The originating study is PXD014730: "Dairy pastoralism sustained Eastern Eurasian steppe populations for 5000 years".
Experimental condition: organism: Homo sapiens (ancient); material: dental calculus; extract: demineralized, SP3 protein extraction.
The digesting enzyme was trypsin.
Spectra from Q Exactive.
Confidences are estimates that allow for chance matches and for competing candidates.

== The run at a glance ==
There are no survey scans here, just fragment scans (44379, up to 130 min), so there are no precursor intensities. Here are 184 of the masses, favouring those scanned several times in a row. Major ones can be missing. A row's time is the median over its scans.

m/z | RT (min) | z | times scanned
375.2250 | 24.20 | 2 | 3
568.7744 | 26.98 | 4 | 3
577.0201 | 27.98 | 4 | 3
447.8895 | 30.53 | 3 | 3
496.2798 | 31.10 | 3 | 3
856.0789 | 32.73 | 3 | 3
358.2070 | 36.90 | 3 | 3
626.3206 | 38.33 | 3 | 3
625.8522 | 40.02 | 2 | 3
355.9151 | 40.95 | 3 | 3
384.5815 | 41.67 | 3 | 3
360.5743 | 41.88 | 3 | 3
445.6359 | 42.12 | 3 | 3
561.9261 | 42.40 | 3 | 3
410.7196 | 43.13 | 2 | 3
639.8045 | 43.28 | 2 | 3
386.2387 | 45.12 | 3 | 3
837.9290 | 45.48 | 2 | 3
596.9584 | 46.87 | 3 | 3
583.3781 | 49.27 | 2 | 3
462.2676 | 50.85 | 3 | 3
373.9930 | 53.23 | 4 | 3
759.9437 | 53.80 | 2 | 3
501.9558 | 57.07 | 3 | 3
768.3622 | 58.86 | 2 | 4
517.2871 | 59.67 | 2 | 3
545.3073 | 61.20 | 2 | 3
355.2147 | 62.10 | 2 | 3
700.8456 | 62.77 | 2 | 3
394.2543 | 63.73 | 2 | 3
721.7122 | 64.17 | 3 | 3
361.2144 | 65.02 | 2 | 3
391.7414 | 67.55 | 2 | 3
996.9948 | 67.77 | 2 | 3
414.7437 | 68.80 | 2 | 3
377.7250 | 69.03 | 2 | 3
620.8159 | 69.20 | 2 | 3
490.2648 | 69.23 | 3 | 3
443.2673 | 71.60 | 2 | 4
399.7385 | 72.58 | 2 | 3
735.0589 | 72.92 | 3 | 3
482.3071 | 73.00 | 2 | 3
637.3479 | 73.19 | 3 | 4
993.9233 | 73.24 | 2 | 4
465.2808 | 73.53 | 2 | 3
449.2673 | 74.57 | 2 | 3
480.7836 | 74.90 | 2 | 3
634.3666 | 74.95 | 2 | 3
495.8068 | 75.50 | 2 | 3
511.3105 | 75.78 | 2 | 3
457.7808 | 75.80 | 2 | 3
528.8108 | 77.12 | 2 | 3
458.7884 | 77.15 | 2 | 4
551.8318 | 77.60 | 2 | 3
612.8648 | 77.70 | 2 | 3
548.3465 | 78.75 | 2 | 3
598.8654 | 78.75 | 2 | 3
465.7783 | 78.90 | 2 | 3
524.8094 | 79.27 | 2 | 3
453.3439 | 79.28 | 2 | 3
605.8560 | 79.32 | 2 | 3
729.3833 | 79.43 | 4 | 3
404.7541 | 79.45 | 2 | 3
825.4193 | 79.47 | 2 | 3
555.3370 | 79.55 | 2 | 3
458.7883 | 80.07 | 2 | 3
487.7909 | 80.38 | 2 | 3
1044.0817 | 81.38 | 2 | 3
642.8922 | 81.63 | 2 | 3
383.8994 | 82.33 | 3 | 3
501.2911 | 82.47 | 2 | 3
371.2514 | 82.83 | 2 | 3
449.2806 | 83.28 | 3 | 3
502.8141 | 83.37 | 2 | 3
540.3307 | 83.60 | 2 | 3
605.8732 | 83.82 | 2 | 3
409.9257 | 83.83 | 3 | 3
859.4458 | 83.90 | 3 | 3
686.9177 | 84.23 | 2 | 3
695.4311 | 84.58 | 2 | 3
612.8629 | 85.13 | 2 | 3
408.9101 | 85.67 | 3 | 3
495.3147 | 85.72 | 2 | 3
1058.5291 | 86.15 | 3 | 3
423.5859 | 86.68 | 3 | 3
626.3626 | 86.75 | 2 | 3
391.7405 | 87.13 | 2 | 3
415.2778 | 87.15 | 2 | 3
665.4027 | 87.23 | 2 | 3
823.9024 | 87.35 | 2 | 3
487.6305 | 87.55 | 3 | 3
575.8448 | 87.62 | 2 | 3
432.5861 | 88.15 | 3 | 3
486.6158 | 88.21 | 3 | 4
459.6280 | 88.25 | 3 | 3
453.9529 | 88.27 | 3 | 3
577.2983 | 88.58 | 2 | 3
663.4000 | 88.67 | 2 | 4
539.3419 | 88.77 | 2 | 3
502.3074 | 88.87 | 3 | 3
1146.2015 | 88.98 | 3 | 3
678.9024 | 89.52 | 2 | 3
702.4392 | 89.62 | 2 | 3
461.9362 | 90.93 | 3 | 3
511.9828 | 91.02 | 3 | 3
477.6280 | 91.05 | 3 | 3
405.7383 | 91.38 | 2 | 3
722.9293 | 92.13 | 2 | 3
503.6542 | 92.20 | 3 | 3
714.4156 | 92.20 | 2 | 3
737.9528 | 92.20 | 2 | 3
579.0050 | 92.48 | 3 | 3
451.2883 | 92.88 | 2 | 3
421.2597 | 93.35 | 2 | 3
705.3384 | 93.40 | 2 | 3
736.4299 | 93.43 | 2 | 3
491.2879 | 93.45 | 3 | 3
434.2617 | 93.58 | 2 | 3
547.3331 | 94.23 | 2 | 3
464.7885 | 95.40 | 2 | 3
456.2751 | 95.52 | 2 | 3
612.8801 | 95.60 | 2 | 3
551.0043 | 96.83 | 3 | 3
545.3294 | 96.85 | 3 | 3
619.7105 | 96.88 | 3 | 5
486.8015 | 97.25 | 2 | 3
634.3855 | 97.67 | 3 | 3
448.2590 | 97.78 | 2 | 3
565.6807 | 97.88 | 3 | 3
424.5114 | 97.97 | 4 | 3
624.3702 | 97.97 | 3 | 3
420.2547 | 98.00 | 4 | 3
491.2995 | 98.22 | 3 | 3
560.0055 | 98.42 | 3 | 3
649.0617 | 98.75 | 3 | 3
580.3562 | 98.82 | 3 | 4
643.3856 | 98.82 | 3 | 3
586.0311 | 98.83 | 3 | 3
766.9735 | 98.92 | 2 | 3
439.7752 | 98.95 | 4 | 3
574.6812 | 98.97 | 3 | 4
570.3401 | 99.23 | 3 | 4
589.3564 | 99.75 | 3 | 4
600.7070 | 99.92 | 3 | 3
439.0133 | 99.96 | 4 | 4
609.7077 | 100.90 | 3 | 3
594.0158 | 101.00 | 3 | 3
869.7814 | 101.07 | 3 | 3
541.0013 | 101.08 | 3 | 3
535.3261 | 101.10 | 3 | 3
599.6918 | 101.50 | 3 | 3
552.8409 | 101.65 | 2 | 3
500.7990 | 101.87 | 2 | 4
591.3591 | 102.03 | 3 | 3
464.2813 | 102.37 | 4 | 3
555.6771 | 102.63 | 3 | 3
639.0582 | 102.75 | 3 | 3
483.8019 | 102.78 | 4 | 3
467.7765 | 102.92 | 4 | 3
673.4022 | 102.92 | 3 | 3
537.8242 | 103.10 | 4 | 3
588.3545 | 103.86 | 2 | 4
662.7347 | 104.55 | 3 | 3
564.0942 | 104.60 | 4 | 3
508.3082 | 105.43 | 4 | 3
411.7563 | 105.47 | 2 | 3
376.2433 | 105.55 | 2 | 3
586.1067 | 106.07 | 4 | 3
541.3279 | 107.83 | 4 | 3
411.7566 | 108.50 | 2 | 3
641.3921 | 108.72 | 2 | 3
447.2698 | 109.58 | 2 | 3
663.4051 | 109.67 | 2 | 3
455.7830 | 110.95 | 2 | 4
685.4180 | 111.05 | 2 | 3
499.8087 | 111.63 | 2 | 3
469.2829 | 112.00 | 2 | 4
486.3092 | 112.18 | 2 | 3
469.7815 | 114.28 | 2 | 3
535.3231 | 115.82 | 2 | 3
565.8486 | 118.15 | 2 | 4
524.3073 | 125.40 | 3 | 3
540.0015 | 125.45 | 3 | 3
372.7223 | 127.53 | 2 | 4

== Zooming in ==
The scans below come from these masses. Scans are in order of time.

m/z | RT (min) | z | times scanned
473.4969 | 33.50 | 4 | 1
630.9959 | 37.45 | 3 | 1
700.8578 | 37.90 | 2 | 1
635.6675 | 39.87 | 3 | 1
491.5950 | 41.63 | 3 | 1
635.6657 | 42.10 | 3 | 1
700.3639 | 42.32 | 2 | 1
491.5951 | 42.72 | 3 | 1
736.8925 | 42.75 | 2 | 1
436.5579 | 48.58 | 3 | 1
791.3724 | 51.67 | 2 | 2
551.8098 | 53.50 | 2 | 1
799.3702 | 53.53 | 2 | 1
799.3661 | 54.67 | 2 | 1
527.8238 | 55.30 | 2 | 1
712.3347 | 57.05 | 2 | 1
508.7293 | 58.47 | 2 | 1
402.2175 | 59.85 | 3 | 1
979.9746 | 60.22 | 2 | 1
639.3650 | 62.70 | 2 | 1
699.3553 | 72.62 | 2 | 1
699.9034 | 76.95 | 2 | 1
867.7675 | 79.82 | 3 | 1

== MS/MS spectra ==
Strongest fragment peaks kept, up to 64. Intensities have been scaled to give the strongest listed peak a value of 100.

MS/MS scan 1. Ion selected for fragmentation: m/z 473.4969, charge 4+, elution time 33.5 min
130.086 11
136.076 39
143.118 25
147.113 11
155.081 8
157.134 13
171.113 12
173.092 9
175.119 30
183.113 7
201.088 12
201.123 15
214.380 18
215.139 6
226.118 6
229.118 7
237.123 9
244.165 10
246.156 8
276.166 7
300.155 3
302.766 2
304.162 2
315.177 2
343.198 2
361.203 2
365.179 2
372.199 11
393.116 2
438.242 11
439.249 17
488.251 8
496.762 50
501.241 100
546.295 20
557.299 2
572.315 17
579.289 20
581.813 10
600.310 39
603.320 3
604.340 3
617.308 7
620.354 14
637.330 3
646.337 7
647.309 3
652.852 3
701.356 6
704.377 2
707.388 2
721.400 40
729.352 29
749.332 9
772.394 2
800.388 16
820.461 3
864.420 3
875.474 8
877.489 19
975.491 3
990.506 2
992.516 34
Interpretation: RASGEVEAVDGVTGRYPK
Confidence: 0.99
Other candidates: none close
Peaks accounted for:
mz,ion
147.113,y1
244.165,y2
620.354,y5
721.400,y6
361.203,y6²⁺
820.461,y7
877.489,y8
439.249,y8²⁺
992.516,y9
496.762,y9²⁺
546.295,y10²⁺
581.813,y11²⁺
646.337,y12²⁺
315.177,b3
372.199,b4
501.241,b5
600.310,b6
729.352,b7
365.179,b7²⁺
800.388,b8
130.086,y1-NH3
603.320,y5-NH3
704.377,y6-NH3
975.491,y9-NH3
488.251,y9-NH3²⁺
637.330,y12-H2O²⁺
864.420,b17-NH3²⁺
572.315,a6
701.356,a7
772.394,a8
143.118,internal AV-CO
171.113,internal AV
173.092,internal EA-CO
183.113,internal VT-H2O
201.088,internal EA
201.123,internal VT
229.118,internal EV
300.155,internal VEA
136.076,Imm-Y

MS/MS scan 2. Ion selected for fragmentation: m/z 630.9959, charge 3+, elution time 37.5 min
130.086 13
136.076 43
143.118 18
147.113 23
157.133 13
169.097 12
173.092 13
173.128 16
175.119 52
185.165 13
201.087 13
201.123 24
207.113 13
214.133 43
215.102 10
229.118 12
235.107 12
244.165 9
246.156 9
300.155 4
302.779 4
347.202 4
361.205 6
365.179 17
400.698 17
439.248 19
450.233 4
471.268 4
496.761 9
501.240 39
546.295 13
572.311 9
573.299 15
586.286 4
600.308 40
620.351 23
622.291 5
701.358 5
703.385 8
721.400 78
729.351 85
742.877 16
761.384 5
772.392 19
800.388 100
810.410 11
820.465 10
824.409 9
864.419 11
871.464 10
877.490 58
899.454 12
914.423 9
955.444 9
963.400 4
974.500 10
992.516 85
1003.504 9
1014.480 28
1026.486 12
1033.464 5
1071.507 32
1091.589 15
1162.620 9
The same neutral mass as scan 1, at another charge, but 4 min later. The peaks in common include that scan's y6, y6²⁺, y7, y8, y8²⁺, y9, y9²⁺ and y10²⁺.
Interpretation: RASGEVEAVDGVTGRYPK
Confidence: 0.99
Other candidates: none close
Peaks accounted for:
mz,ion
147.113,y1
244.165,y2
620.351,y5
721.400,y6
361.205,y6²⁺
820.465,y7
877.490,y8
439.248,y8²⁺
992.516,y9
496.761,y9²⁺
1091.589,y10
546.295,y10²⁺
1162.620,y11
501.240,b5
600.308,b6
729.351,b7
365.179,b7²⁺
800.388,b8
400.698,b8²⁺
899.454,b9
450.233,b9²⁺
1014.480,b10
1071.507,b11
742.877,b15²⁺
824.409,b16²⁺
130.086,y1-NH3
703.385,y6-H2O
974.500,y9-H2O
573.299,y11-NH3²⁺
864.419,b17-NH3²⁺
572.311,a6
701.358,a7
772.392,a8
871.464,a9
173.092,internal EA-CO
173.128,internal VT-CO
201.087,internal EA
201.123,internal VT
215.102,internal VD
229.118,internal EV
300.155,internal VEA
136.076,Imm-Y

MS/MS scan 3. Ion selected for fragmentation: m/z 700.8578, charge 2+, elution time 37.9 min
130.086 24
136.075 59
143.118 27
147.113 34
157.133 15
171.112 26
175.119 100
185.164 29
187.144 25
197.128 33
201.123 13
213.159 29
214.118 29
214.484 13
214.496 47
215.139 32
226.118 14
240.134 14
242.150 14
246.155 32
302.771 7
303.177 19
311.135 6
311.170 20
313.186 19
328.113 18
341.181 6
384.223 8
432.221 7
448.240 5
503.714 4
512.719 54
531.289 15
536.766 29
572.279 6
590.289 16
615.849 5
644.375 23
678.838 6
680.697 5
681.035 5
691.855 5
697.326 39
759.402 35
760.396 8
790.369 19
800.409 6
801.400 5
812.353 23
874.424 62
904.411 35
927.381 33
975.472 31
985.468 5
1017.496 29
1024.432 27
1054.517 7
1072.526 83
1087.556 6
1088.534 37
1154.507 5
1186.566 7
Interpretation: LTNPTN(deam)DIVEQR
Confidence: 0.99
Other candidates: none close
Peaks accounted for:
mz,ion
175.119,y1
303.177,y2
432.221,y3
531.289,y4
644.375,y5
759.402,y6
874.424,y7
975.472,y8
1072.526,y9
536.766,y9²⁺
1186.566,y10
215.139,b2
1054.517,y9-H2O
197.128,b2-H2O
311.170,b3-H2O
187.144,a2
691.855,precursor-H2O²⁺

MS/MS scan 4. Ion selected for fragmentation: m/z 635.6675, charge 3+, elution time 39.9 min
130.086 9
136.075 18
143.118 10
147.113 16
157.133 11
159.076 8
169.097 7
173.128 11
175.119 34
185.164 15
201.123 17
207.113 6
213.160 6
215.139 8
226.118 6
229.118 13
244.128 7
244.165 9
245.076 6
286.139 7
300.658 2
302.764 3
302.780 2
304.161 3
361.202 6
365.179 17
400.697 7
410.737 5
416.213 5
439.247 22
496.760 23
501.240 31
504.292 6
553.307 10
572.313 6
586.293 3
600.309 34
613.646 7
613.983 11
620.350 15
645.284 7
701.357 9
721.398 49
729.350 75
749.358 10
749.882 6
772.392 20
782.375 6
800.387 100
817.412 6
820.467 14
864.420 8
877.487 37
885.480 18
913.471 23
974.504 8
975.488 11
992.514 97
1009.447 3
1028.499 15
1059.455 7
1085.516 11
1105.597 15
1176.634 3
Interpretation: no confident match

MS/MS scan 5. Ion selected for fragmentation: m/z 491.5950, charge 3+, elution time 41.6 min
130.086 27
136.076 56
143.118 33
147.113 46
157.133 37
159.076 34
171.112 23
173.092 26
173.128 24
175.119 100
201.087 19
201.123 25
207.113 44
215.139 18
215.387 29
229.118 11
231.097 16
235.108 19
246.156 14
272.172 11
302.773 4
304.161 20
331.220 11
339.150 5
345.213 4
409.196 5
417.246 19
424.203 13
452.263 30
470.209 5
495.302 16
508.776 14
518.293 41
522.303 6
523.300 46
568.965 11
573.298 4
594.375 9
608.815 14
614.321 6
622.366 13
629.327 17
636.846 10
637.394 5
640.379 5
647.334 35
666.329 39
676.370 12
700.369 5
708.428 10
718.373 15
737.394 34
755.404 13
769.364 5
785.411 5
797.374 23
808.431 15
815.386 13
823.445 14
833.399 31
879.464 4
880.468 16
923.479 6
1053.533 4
Interpretation: EALRAVDAETLER
Confidence: 0.99
Other candidates: none close
Peaks accounted for:
mz,ion
175.119,y1
304.161,y2
417.246,y3
518.293,y4
647.334,y5
718.373,y6
833.399,y7
636.846,y11²⁺
201.087,b2
640.379,b6
755.404,b7
629.327,y5-H2O
700.369,y6-H2O
815.386,y7-H2O
452.263,b4-H2O
523.300,b5-H2O
622.366,b6-H2O
737.394,b7-H2O
808.431,b8-H2O
173.092,a2
143.118,internal AV-CO
171.112,internal AV
215.139,internal TL
231.097,internal ET

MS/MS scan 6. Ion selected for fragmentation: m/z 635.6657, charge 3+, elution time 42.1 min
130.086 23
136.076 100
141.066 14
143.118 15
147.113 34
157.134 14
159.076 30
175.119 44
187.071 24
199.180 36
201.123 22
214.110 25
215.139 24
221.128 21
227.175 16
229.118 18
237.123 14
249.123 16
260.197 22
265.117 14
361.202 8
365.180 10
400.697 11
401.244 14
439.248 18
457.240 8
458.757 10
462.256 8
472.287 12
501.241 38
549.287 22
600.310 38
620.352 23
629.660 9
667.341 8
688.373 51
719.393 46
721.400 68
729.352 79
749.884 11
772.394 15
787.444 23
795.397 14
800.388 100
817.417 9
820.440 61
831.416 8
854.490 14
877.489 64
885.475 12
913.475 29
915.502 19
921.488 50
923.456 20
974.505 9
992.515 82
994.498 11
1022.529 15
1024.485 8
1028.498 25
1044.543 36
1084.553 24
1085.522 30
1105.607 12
Interpretation: not identified

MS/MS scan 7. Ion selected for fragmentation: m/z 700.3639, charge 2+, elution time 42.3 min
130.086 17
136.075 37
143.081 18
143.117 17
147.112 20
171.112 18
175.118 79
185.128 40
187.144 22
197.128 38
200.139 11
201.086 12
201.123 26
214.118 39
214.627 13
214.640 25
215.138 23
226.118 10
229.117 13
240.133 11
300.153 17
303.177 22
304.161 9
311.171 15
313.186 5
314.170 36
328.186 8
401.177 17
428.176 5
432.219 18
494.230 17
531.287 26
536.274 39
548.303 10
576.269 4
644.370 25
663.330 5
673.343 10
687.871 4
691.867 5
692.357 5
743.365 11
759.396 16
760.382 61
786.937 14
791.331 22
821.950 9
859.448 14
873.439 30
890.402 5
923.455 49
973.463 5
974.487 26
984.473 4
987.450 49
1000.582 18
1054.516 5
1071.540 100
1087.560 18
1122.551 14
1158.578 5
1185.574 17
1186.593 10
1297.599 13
Compared with scan 3, the neutral mass is about 0.99 Da lighter. Shared peaks include scan 3's b2, y1, y2, y3, y4, y5 and y6. Moved by the same mass, divided by the ion's charge: that scan's y7 to 873.439, y8 to 974.487, y9 to 1071.540, y9²⁺ to 536.274, y10 to 1185.574.
Interpretation: LTNPTNDIVEQR
Confidence: 0.99
Other candidates: none close
Peaks accounted for:
mz,ion
175.118,y1
303.177,y2
432.219,y3
531.287,y4
644.370,y5
759.396,y6
873.439,y7
974.487,y8
1071.540,y9
536.274,y9²⁺
1185.574,y10
215.138,b2
1054.516,y9-NH3
197.128,b2-H2O
311.171,b3-H2O
187.144,a2
328.186,internal DIV
428.176,internal PTND

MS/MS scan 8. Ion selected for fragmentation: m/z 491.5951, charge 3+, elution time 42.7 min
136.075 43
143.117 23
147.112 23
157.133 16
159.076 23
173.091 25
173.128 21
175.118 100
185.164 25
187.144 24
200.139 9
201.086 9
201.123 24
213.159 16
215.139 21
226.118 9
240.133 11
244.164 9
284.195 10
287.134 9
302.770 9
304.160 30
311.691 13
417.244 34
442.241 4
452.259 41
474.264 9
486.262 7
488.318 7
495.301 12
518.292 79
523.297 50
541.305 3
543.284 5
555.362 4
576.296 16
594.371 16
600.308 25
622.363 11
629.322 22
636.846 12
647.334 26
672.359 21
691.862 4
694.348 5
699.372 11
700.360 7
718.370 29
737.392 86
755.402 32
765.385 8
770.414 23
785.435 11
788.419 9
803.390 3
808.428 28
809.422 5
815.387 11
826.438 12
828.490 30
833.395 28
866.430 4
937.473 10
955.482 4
Same precursor as scan 5. Shared peaks include scan 5's y1, y2, y3, y4, y5, y6, y7 and y11²⁺.
Interpretation: EALRAVDAETLER
Confidence: 0.99
Other candidates: none close
Peaks accounted for:
mz,ion
175.118,y1
304.160,y2
417.244,y3
518.292,y4
647.334,y5
718.370,y6
833.395,y7
636.846,y11²⁺
672.359,y12²⁺
201.086,b2
541.305,b5
755.402,b7
826.438,b8
955.482,b9
287.134,y2-NH3
629.322,y5-H2O
700.360,y6-H2O
815.387,y7-H2O
452.259,b4-H2O
523.297,b5-H2O
622.363,b6-H2O
737.392,b7-H2O
808.428,b8-H2O
937.473,b9-H2O
173.091,a2
187.144,internal TL-CO
215.139,internal TL
442.241,internal RAVD

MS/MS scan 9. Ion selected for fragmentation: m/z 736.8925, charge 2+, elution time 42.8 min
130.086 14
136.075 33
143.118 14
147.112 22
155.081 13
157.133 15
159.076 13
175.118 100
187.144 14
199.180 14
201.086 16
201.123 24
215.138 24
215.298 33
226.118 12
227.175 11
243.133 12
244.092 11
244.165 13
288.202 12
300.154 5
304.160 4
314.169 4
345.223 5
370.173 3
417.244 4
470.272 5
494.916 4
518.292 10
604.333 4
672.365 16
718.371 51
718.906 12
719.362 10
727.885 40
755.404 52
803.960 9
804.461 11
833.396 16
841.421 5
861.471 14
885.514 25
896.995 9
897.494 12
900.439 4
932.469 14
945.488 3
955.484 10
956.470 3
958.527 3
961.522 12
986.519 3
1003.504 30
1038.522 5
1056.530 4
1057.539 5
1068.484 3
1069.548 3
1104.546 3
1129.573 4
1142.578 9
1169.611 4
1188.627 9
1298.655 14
Same neutral mass as scan 8, at another charge and at about the same time. Recurring here: scan 8's b9, y1, y2, y3, y4, y6, y7 and y12²⁺.
Interpretation: EALRAVDAETLER
Confidence: 0.99
Other candidates: none close
Peaks accounted for:
mz,ion
175.118,y1
304.160,y2
417.244,y3
518.292,y4
718.371,y6
833.396,y7
932.469,y8
1003.504,y9
672.365,y12²⁺
201.086,b2
314.169,b3
470.272,b4
755.404,b7
955.484,b9
1056.530,b10
1169.611,b11
1298.655,b12
1142.578,y10-NH3
1038.522,b10-H2O
727.885,precursor-H2O²⁺
187.144,internal TL-CO
215.138,internal TL
243.133,internal LE
1057.539,b10 13C

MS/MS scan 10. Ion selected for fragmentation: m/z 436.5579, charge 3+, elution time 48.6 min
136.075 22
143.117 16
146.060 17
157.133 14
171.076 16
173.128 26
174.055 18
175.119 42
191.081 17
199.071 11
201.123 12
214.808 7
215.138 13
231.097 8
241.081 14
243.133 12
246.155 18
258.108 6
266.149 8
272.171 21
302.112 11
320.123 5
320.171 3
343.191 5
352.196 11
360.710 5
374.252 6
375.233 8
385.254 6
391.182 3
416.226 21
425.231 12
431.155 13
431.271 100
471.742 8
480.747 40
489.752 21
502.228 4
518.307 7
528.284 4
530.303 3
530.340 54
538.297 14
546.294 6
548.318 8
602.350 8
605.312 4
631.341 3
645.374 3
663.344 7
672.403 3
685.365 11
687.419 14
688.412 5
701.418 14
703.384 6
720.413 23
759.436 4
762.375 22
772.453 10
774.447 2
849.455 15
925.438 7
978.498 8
Interpretation: ESLEEW(kyn)VGKAR
Confidence: 0.90
Other candidates: none close
Peaks accounted for:
mz,ion
175.119,y1
246.155,y2
374.252,y3
431.271,y4
530.340,y5
720.413,y6
360.710,y6²⁺
849.455,y7
425.231,y7²⁺
978.498,y8
489.752,y8²⁺
546.294,y9²⁺
703.384,y6-NH3
352.196,y6-NH3²⁺
416.226,y7-H2O²⁺
480.747,y8-H2O²⁺
199.071,b2-H2O
173.128,internal SL-CO
201.123,internal SL
215.138,internal LE-CO
243.133,internal LE
302.112,internal EW(kyn)-H2O
320.123,internal EW(kyn)

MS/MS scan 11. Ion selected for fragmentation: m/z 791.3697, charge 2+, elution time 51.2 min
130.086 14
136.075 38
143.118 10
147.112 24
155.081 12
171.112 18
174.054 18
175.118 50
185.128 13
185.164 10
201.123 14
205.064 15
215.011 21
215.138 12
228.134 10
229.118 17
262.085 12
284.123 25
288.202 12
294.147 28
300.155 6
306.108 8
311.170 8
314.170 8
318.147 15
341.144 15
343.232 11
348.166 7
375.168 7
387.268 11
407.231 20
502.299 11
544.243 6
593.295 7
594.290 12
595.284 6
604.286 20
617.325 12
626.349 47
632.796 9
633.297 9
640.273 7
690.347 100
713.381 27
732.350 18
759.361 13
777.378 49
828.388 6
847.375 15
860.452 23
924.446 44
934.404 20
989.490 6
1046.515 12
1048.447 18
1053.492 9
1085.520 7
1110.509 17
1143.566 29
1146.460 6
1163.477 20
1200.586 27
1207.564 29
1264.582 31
Interpretation: IGM(ox)GPGEFSPGELM(ox)K
Confidence: 0.99
Other candidates: none close
Peaks accounted for:
mz,ion
147.112,y1
294.147,y2
407.231,y3
593.295,y5
690.347,y6
777.378,y7
924.446,y8
1053.492,y9
1110.509,y10
1207.564,y11
604.286,y11²⁺
1264.582,y12
632.796,y12²⁺
171.112,b2
318.147,b3
375.168,b4
130.086,y1-NH3
343.232,y3-CH4SO
626.349,y6-CH4SO
713.381,y7-CH4SO
860.452,y8-CH4SO
989.490,y9-CH4SO
1046.515,y10-CH4SO
1143.566,y11-CH4SO
595.284,y11-H2O²⁺
1200.586,y12-CH4SO
311.170,b4-CH4SO
594.290,b7-CH4SO
640.273,b7-H2O
828.388,b9-CH4SO
143.118,a2
155.081,internal GP
205.064,internal GM(ox)
262.085,internal GM(ox)G
284.123,internal PGE
300.155,internal GEL
341.144,internal GPGE
544.243,internal PGELM(ox)
633.297,y12²⁺ 13C

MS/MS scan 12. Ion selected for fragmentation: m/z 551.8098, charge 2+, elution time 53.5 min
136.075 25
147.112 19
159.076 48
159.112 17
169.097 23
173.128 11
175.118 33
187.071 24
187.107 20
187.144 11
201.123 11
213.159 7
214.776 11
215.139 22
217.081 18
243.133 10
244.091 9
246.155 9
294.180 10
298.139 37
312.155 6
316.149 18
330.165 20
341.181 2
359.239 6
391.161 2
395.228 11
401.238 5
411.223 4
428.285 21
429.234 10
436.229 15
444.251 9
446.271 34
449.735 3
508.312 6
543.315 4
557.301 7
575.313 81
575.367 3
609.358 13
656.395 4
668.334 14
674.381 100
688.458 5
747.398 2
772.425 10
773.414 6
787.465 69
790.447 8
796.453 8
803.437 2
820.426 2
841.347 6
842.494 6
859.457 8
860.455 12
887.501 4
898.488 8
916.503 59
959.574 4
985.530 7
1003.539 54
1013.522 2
Interpretation: VSELVESLAR
Confidence: 0.99
Other candidates: none close
Peaks accounted for:
mz,ion
175.118,y1
246.155,y2
359.239,y3
446.271,y4
575.313,y5
674.381,y6
787.465,y7
916.503,y8
1003.539,y9
187.107,b2
316.149,b3
429.234,b4
557.301,y5-H2O
898.488,y8-H2O
985.530,y9-H2O
169.097,b2-H2O
298.139,b3-H2O
411.223,b4-H2O
159.112,a2
401.238,a4
173.128,internal SL-CO
201.123,internal SL
213.159,internal LV
215.139,internal EL-CO
217.081,internal SE
243.133,internal EL
312.155,internal SEL-H2O
330.165,internal SEL

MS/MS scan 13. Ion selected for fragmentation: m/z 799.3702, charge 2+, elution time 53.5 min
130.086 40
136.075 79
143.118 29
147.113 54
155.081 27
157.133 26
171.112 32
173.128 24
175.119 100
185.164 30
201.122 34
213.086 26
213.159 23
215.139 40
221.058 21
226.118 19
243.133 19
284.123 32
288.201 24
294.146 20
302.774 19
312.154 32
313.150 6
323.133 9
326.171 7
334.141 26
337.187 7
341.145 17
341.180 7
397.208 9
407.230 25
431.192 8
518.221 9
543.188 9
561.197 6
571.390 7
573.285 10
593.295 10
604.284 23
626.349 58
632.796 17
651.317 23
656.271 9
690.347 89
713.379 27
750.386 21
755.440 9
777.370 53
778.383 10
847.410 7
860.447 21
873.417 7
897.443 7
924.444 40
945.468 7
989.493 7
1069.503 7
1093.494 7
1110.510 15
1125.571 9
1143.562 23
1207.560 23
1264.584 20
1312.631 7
Compared with scan 11, this peptide measures about 16.00 Da heavier. Shared peaks include that scan's y6, y7, y8, y10, y11, y11²⁺, y12 and y12²⁺. Moved by the same mass: scan 11's b3 to 334.141.
Interpretation: IGM(diox)GPGEFSPGELM(ox)K
Confidence: 0.90
Other candidates: none close
Peaks accounted for:
mz,ion
147.113,y1
294.146,y2
407.230,y3
593.295,y5
690.347,y6
777.370,y7
924.444,y8
1110.510,y10
1207.560,y11
604.284,y11²⁺
1264.584,y12
632.796,y12²⁺
171.112,b2
334.141,b3
130.086,y1-NH3
626.349,y6-CH4SO
713.379,y7-CH4SO
860.447,y8-CH4SO
989.493,y9-CH4SO
1093.494,y10-NH3
1143.562,y11-CH4SO
656.271,b7-H2O
143.118,a2
284.123,internal PGE
341.145,internal GPGE
397.208,internal PGEL
431.192,internal PGEF
518.221,internal PGEFS

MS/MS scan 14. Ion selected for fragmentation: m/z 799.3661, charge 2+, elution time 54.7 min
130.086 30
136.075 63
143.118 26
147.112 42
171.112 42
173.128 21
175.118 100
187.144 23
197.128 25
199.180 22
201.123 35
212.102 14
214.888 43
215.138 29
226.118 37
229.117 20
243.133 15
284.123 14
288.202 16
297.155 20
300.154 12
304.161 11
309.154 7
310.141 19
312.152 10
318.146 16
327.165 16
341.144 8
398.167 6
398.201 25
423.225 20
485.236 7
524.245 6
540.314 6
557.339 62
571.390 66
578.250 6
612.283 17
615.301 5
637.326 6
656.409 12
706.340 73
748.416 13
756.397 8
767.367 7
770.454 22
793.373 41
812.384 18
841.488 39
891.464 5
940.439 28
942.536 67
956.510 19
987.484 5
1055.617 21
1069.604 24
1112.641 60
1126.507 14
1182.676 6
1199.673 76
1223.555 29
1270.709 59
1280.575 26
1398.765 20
Relative to scan 11, this peptide measures about 15.99 Da heavier. Recurring here: that scan's b2, b3 and y1. Shifted by that mass: that scan's y2 to 310.141, y3 to 423.225, y6 to 706.340, y7 to 793.373, y8 to 940.439.
Interpretation: IGM(ox)GPGEFSPGELM(diox)K
Confidence: 0.90
Other candidates: none close
Peaks accounted for:
mz,ion
147.112,y1
310.141,y2
423.225,y3
706.340,y6
793.373,y7
940.439,y8
1126.507,y10
1223.555,y11
612.283,y11²⁺
1280.575,y12
171.112,b2
318.146,b3
130.086,y1-NH3
143.118,a2
767.367,precursor-CH4SO²⁺
212.102,internal GPG
284.123,internal PGE
300.154,internal GEL
341.144,internal GPGE

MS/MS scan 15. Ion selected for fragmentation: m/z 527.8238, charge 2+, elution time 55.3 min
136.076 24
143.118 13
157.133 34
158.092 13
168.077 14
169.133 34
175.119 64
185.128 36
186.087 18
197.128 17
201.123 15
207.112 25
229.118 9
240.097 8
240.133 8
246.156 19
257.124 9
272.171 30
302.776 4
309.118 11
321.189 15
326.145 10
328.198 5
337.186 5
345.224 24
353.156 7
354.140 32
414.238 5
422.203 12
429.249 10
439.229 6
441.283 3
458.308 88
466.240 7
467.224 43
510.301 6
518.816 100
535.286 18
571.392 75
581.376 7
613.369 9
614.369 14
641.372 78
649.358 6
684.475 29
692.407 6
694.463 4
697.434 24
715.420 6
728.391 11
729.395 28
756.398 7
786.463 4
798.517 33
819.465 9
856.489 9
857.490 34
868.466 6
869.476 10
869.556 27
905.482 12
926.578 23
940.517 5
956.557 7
Interpretation: QGANLILVAR
Confidence: 0.99
Other candidates: none close
Peaks accounted for:
mz,ion
175.119,y1
246.156,y2
345.224,y3
458.308,y4
571.392,y5
684.475,y6
798.517,y7
869.556,y8
926.578,y9
186.087,b2
257.124,b3
328.198,y3-NH3
441.283,y4-NH3
168.077,b2-H2O
240.097,b3-NH3
353.156,b4-H2O
354.140,b4-NH3
466.240,b5-H2O
467.224,b5-NH3
692.407,b7-H2O
158.092,a2
518.816,precursor-H2O²⁺

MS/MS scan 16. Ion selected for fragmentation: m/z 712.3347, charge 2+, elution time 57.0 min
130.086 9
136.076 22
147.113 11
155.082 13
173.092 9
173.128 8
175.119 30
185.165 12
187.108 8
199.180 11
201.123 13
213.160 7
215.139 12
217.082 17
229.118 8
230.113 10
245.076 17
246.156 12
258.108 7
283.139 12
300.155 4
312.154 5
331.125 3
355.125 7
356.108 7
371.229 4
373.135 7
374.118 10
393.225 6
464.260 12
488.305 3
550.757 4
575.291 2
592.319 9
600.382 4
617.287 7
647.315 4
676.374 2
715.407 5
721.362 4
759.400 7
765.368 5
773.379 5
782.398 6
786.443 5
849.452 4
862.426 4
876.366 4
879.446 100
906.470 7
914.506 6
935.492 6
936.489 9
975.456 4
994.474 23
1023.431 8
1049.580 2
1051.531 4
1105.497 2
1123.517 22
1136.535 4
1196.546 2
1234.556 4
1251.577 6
Interpretation: ATQEDPW(kyn)QAFAR
Confidence: 0.90
Other candidates: none close
Peaks accounted for:
mz,ion
175.119,y1
246.156,y2
393.225,y3
464.260,y4
592.319,y5
782.398,y6
879.446,y7
994.474,y8
1123.517,y9
1251.577,y10
173.092,b2
575.291,y5-NH3
765.368,y6-NH3
862.426,y7-NH3
1105.497,y9-H2O
1234.556,y10-NH3
617.287,y10-H2O²⁺
155.082,b2-H2O
283.139,b3-H2O
217.082,internal ED-CO
230.113,internal TQ
245.076,internal ED
258.108,internal QE
355.125,internal QED-H2O
373.135,internal QED

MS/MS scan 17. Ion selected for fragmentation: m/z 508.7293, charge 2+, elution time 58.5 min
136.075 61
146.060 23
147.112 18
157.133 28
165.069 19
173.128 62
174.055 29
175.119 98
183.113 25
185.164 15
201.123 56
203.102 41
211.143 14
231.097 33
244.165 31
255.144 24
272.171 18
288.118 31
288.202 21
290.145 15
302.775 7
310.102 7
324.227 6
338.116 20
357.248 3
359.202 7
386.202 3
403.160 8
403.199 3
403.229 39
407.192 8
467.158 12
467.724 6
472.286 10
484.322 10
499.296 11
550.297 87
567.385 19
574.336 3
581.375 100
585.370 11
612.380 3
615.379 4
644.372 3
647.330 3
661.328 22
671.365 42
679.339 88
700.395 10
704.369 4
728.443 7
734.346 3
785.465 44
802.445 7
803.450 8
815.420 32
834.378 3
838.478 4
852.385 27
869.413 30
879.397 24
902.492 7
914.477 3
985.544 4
Interpretation: M(ox)W(kyn)EFLDR
Confidence: 0.90
Other candidates: none close
Peaks accounted for:
mz,ion
175.119,y1
290.145,y2
403.229,y3
550.297,y4
679.339,y5
869.413,y6
338.116,b2
467.158,b3
386.202,y3-NH3
661.328,y5-H2O
852.385,y6-NH3
403.160,b3-CH4SO

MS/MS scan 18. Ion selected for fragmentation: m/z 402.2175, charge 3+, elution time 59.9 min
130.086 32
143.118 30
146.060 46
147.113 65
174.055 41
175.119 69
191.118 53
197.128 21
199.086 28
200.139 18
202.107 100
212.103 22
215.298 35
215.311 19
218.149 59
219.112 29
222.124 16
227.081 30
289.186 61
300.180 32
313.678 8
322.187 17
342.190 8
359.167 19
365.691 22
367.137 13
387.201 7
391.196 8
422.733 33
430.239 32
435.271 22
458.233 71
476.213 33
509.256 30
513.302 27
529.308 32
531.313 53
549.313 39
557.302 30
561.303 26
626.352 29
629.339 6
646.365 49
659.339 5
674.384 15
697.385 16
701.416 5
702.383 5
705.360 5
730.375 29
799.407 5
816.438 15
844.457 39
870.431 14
Interpretation: no confident match
Seems to contain ions of: DRSVVPNIFR [z=3] - y1 175.119, y2 322.187, b3 359.167, y3 435.271, b4 458.233, y4 549.313, b5 557.302, y5 646.365

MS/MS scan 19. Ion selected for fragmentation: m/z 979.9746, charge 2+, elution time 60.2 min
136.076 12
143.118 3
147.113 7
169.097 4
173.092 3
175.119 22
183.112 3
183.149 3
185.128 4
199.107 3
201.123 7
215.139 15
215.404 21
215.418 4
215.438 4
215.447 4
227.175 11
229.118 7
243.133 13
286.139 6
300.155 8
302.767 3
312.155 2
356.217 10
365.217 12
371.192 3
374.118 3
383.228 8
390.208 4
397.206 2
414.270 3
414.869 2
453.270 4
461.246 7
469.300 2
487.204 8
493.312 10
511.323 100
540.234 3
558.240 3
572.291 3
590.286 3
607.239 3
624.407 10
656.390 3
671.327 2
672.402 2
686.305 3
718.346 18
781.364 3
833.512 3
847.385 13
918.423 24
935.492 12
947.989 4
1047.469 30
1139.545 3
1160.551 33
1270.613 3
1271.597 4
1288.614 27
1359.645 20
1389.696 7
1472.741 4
Interpretation: LEEDLAQLEAEGAEASQR
Confidence: 0.99
Other candidates: none close
Peaks accounted for:
mz,ion
175.119,y1
390.208,y3
461.246,y4
590.286,y5
718.346,y7
847.385,y8
918.423,y9
1047.469,y10
1160.551,y11
1288.614,y12
1359.645,y13
1472.741,y14
243.133,b2
487.204,b4
671.327,b6
1270.613,y12-H2O
1271.597,y12-NH3
781.364,b7-H2O
215.139,a2
185.128,internal LA
201.123,internal DL-CO
229.118,internal DL
300.155,internal DLA
371.192,internal QLE
374.118,internal EED

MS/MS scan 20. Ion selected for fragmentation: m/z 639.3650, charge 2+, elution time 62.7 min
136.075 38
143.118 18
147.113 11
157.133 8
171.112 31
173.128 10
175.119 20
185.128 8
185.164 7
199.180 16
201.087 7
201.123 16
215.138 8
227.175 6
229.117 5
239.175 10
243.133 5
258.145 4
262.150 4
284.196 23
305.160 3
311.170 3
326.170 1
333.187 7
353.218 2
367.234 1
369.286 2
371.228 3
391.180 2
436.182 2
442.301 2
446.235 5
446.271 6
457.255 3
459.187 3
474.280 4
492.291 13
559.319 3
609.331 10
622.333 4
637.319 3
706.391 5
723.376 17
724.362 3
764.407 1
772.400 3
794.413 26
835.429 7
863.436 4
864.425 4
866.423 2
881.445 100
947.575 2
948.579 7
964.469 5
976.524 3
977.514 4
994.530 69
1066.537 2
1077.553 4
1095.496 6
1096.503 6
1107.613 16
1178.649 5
Interpretation: VAILSANYLASR
Confidence: 0.99
Other candidates: none close
Peaks accounted for:
mz,ion
175.119,y1
262.150,y2
333.187,y3
446.271,y4
609.331,y5
723.376,y6
794.413,y7
881.445,y8
994.530,y9
1107.613,y10
1178.649,y11
171.112,b2
284.196,b3
863.436,y8-H2O
864.425,y8-NH3
976.524,y9-H2O
143.118,a2
157.133,internal AI-CO
173.128,internal LS-CO
185.128,internal AI
199.180,internal IL-CO
201.123,internal LS
227.175,internal IL
436.182,internal SANY
136.075,Imm-Y

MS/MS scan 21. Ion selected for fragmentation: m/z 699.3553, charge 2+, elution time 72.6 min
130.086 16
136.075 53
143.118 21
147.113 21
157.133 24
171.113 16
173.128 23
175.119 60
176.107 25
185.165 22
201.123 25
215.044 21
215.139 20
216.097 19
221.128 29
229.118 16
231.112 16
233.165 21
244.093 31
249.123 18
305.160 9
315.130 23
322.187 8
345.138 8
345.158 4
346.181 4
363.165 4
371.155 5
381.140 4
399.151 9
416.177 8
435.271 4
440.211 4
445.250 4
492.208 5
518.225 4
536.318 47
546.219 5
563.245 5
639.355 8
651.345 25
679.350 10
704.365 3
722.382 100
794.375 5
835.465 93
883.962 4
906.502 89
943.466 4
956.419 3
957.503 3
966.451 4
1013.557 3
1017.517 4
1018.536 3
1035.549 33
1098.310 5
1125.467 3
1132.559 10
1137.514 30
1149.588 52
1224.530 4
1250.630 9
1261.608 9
Interpretation: FTNEAIADTLFR
Confidence: 0.99
Other candidates: none close
Peaks accounted for:
mz,ion
175.119,y1
322.187,y2
435.271,y3
536.318,y4
651.345,y5
722.382,y6
835.465,y7
906.502,y8
1035.549,y9
1149.588,y10
1250.630,y11
249.123,b2
363.165,b3
492.208,b4
563.245,b5
305.160,y2-NH3
704.365,y6-H2O
1132.559,y10-NH3
231.112,b2-H2O
345.158,b3-H2O
546.219,b5-NH3
221.128,a2
215.139,internal TL
216.097,internal TN
244.093,internal NE
315.130,internal NEA
345.138,internal TNE
416.177,internal TNEA

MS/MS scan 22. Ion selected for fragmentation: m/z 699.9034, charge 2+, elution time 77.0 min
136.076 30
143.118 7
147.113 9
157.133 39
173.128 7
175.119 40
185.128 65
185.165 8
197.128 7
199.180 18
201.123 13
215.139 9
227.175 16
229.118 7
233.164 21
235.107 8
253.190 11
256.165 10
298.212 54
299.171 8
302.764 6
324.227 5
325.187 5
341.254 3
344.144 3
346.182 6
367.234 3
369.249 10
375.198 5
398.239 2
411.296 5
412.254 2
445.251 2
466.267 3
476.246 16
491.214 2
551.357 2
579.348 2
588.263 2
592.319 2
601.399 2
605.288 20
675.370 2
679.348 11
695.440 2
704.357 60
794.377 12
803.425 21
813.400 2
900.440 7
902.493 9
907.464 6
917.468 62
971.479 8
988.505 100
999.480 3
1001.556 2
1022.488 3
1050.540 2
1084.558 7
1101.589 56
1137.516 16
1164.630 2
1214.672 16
Interpretation: ALLLANVVETAER
Confidence: 0.99
Other candidates: none close
Peaks accounted for:
mz,ion
175.119,y1
375.198,y3
476.246,y4
605.288,y5
704.357,y6
803.425,y7
917.468,y8
988.505,y9
1101.589,y10
1214.672,y11
185.128,b2
298.212,b3
411.296,b4
695.440,b7
588.263,y5-NH3
900.440,y8-NH3
971.479,y9-NH3
1084.558,y10-NH3
579.348,b6-NH3
157.133,a2
199.180,internal LL-CO
201.123,internal VE-CO
227.175,internal LL
229.118,internal VE
299.171,internal LAN
398.239,internal LANV
412.254,internal LLAN

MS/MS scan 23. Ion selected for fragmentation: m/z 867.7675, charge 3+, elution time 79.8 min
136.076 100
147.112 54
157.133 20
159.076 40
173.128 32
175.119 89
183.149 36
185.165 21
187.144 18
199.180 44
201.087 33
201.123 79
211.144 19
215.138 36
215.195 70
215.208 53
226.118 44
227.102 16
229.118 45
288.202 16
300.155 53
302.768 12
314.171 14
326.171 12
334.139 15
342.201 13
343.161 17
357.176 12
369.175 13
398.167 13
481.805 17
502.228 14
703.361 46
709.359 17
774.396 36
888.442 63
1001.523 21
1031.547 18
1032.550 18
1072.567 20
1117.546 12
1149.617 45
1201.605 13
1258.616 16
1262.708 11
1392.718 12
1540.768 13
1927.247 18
Interpretation: ADLLSAN(deam)GGIFGPQGEALNAGAAEDIK picked at isotope +1
Confidence: 0.90
Other candidates: none close
Peaks accounted for:
mz,ion
147.112,y1
703.361,y7
774.396,y8
888.442,y9
1001.523,y10
1072.567,y11
1201.605,y12
1258.616,y13
1540.768,y16
300.155,b3
1117.546,b12
159.076,a2
314.171,internal EAL
342.201,internal DLL
343.161,internal N(deam)GGI

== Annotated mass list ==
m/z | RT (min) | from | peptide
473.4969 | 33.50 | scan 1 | RASGEVEAVDGVTGRYPK
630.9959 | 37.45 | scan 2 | RASGEVEAVDGVTGRYPK
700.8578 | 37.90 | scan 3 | LTNPTN(deam)DIVEQR
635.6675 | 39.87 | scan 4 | not assigned
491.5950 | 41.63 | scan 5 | EALRAVDAETLER
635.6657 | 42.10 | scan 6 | not assigned
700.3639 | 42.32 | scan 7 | LTNPTNDIVEQR
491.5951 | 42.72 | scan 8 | EALRAVDAETLER
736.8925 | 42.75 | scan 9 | EALRAVDAETLER
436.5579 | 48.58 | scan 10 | ESLEEW(kyn)VGKAR
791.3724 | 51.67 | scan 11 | IGM(ox)GPGEFSPGELM(ox)K
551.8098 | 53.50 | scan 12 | VSELVESLAR
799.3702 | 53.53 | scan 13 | IGM(diox)GPGEFSPGELM(ox)K
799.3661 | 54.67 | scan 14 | IGM(ox)GPGEFSPGELM(diox)K
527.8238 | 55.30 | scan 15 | QGANLILVAR
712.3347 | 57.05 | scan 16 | ATQEDPW(kyn)QAFAR
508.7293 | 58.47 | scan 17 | M(ox)W(kyn)EFLDR
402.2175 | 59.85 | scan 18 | not assigned
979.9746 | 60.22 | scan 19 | LEEDLAQLEAEGAEASQR
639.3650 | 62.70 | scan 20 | VAILSANYLASR
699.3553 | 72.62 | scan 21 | FTNEAIADTLFR
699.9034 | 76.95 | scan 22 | ALLLANVVETAER
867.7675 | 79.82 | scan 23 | ADLLSAN(deam)GGIFGPQGEALNAGAAEDIK picked at isotope +1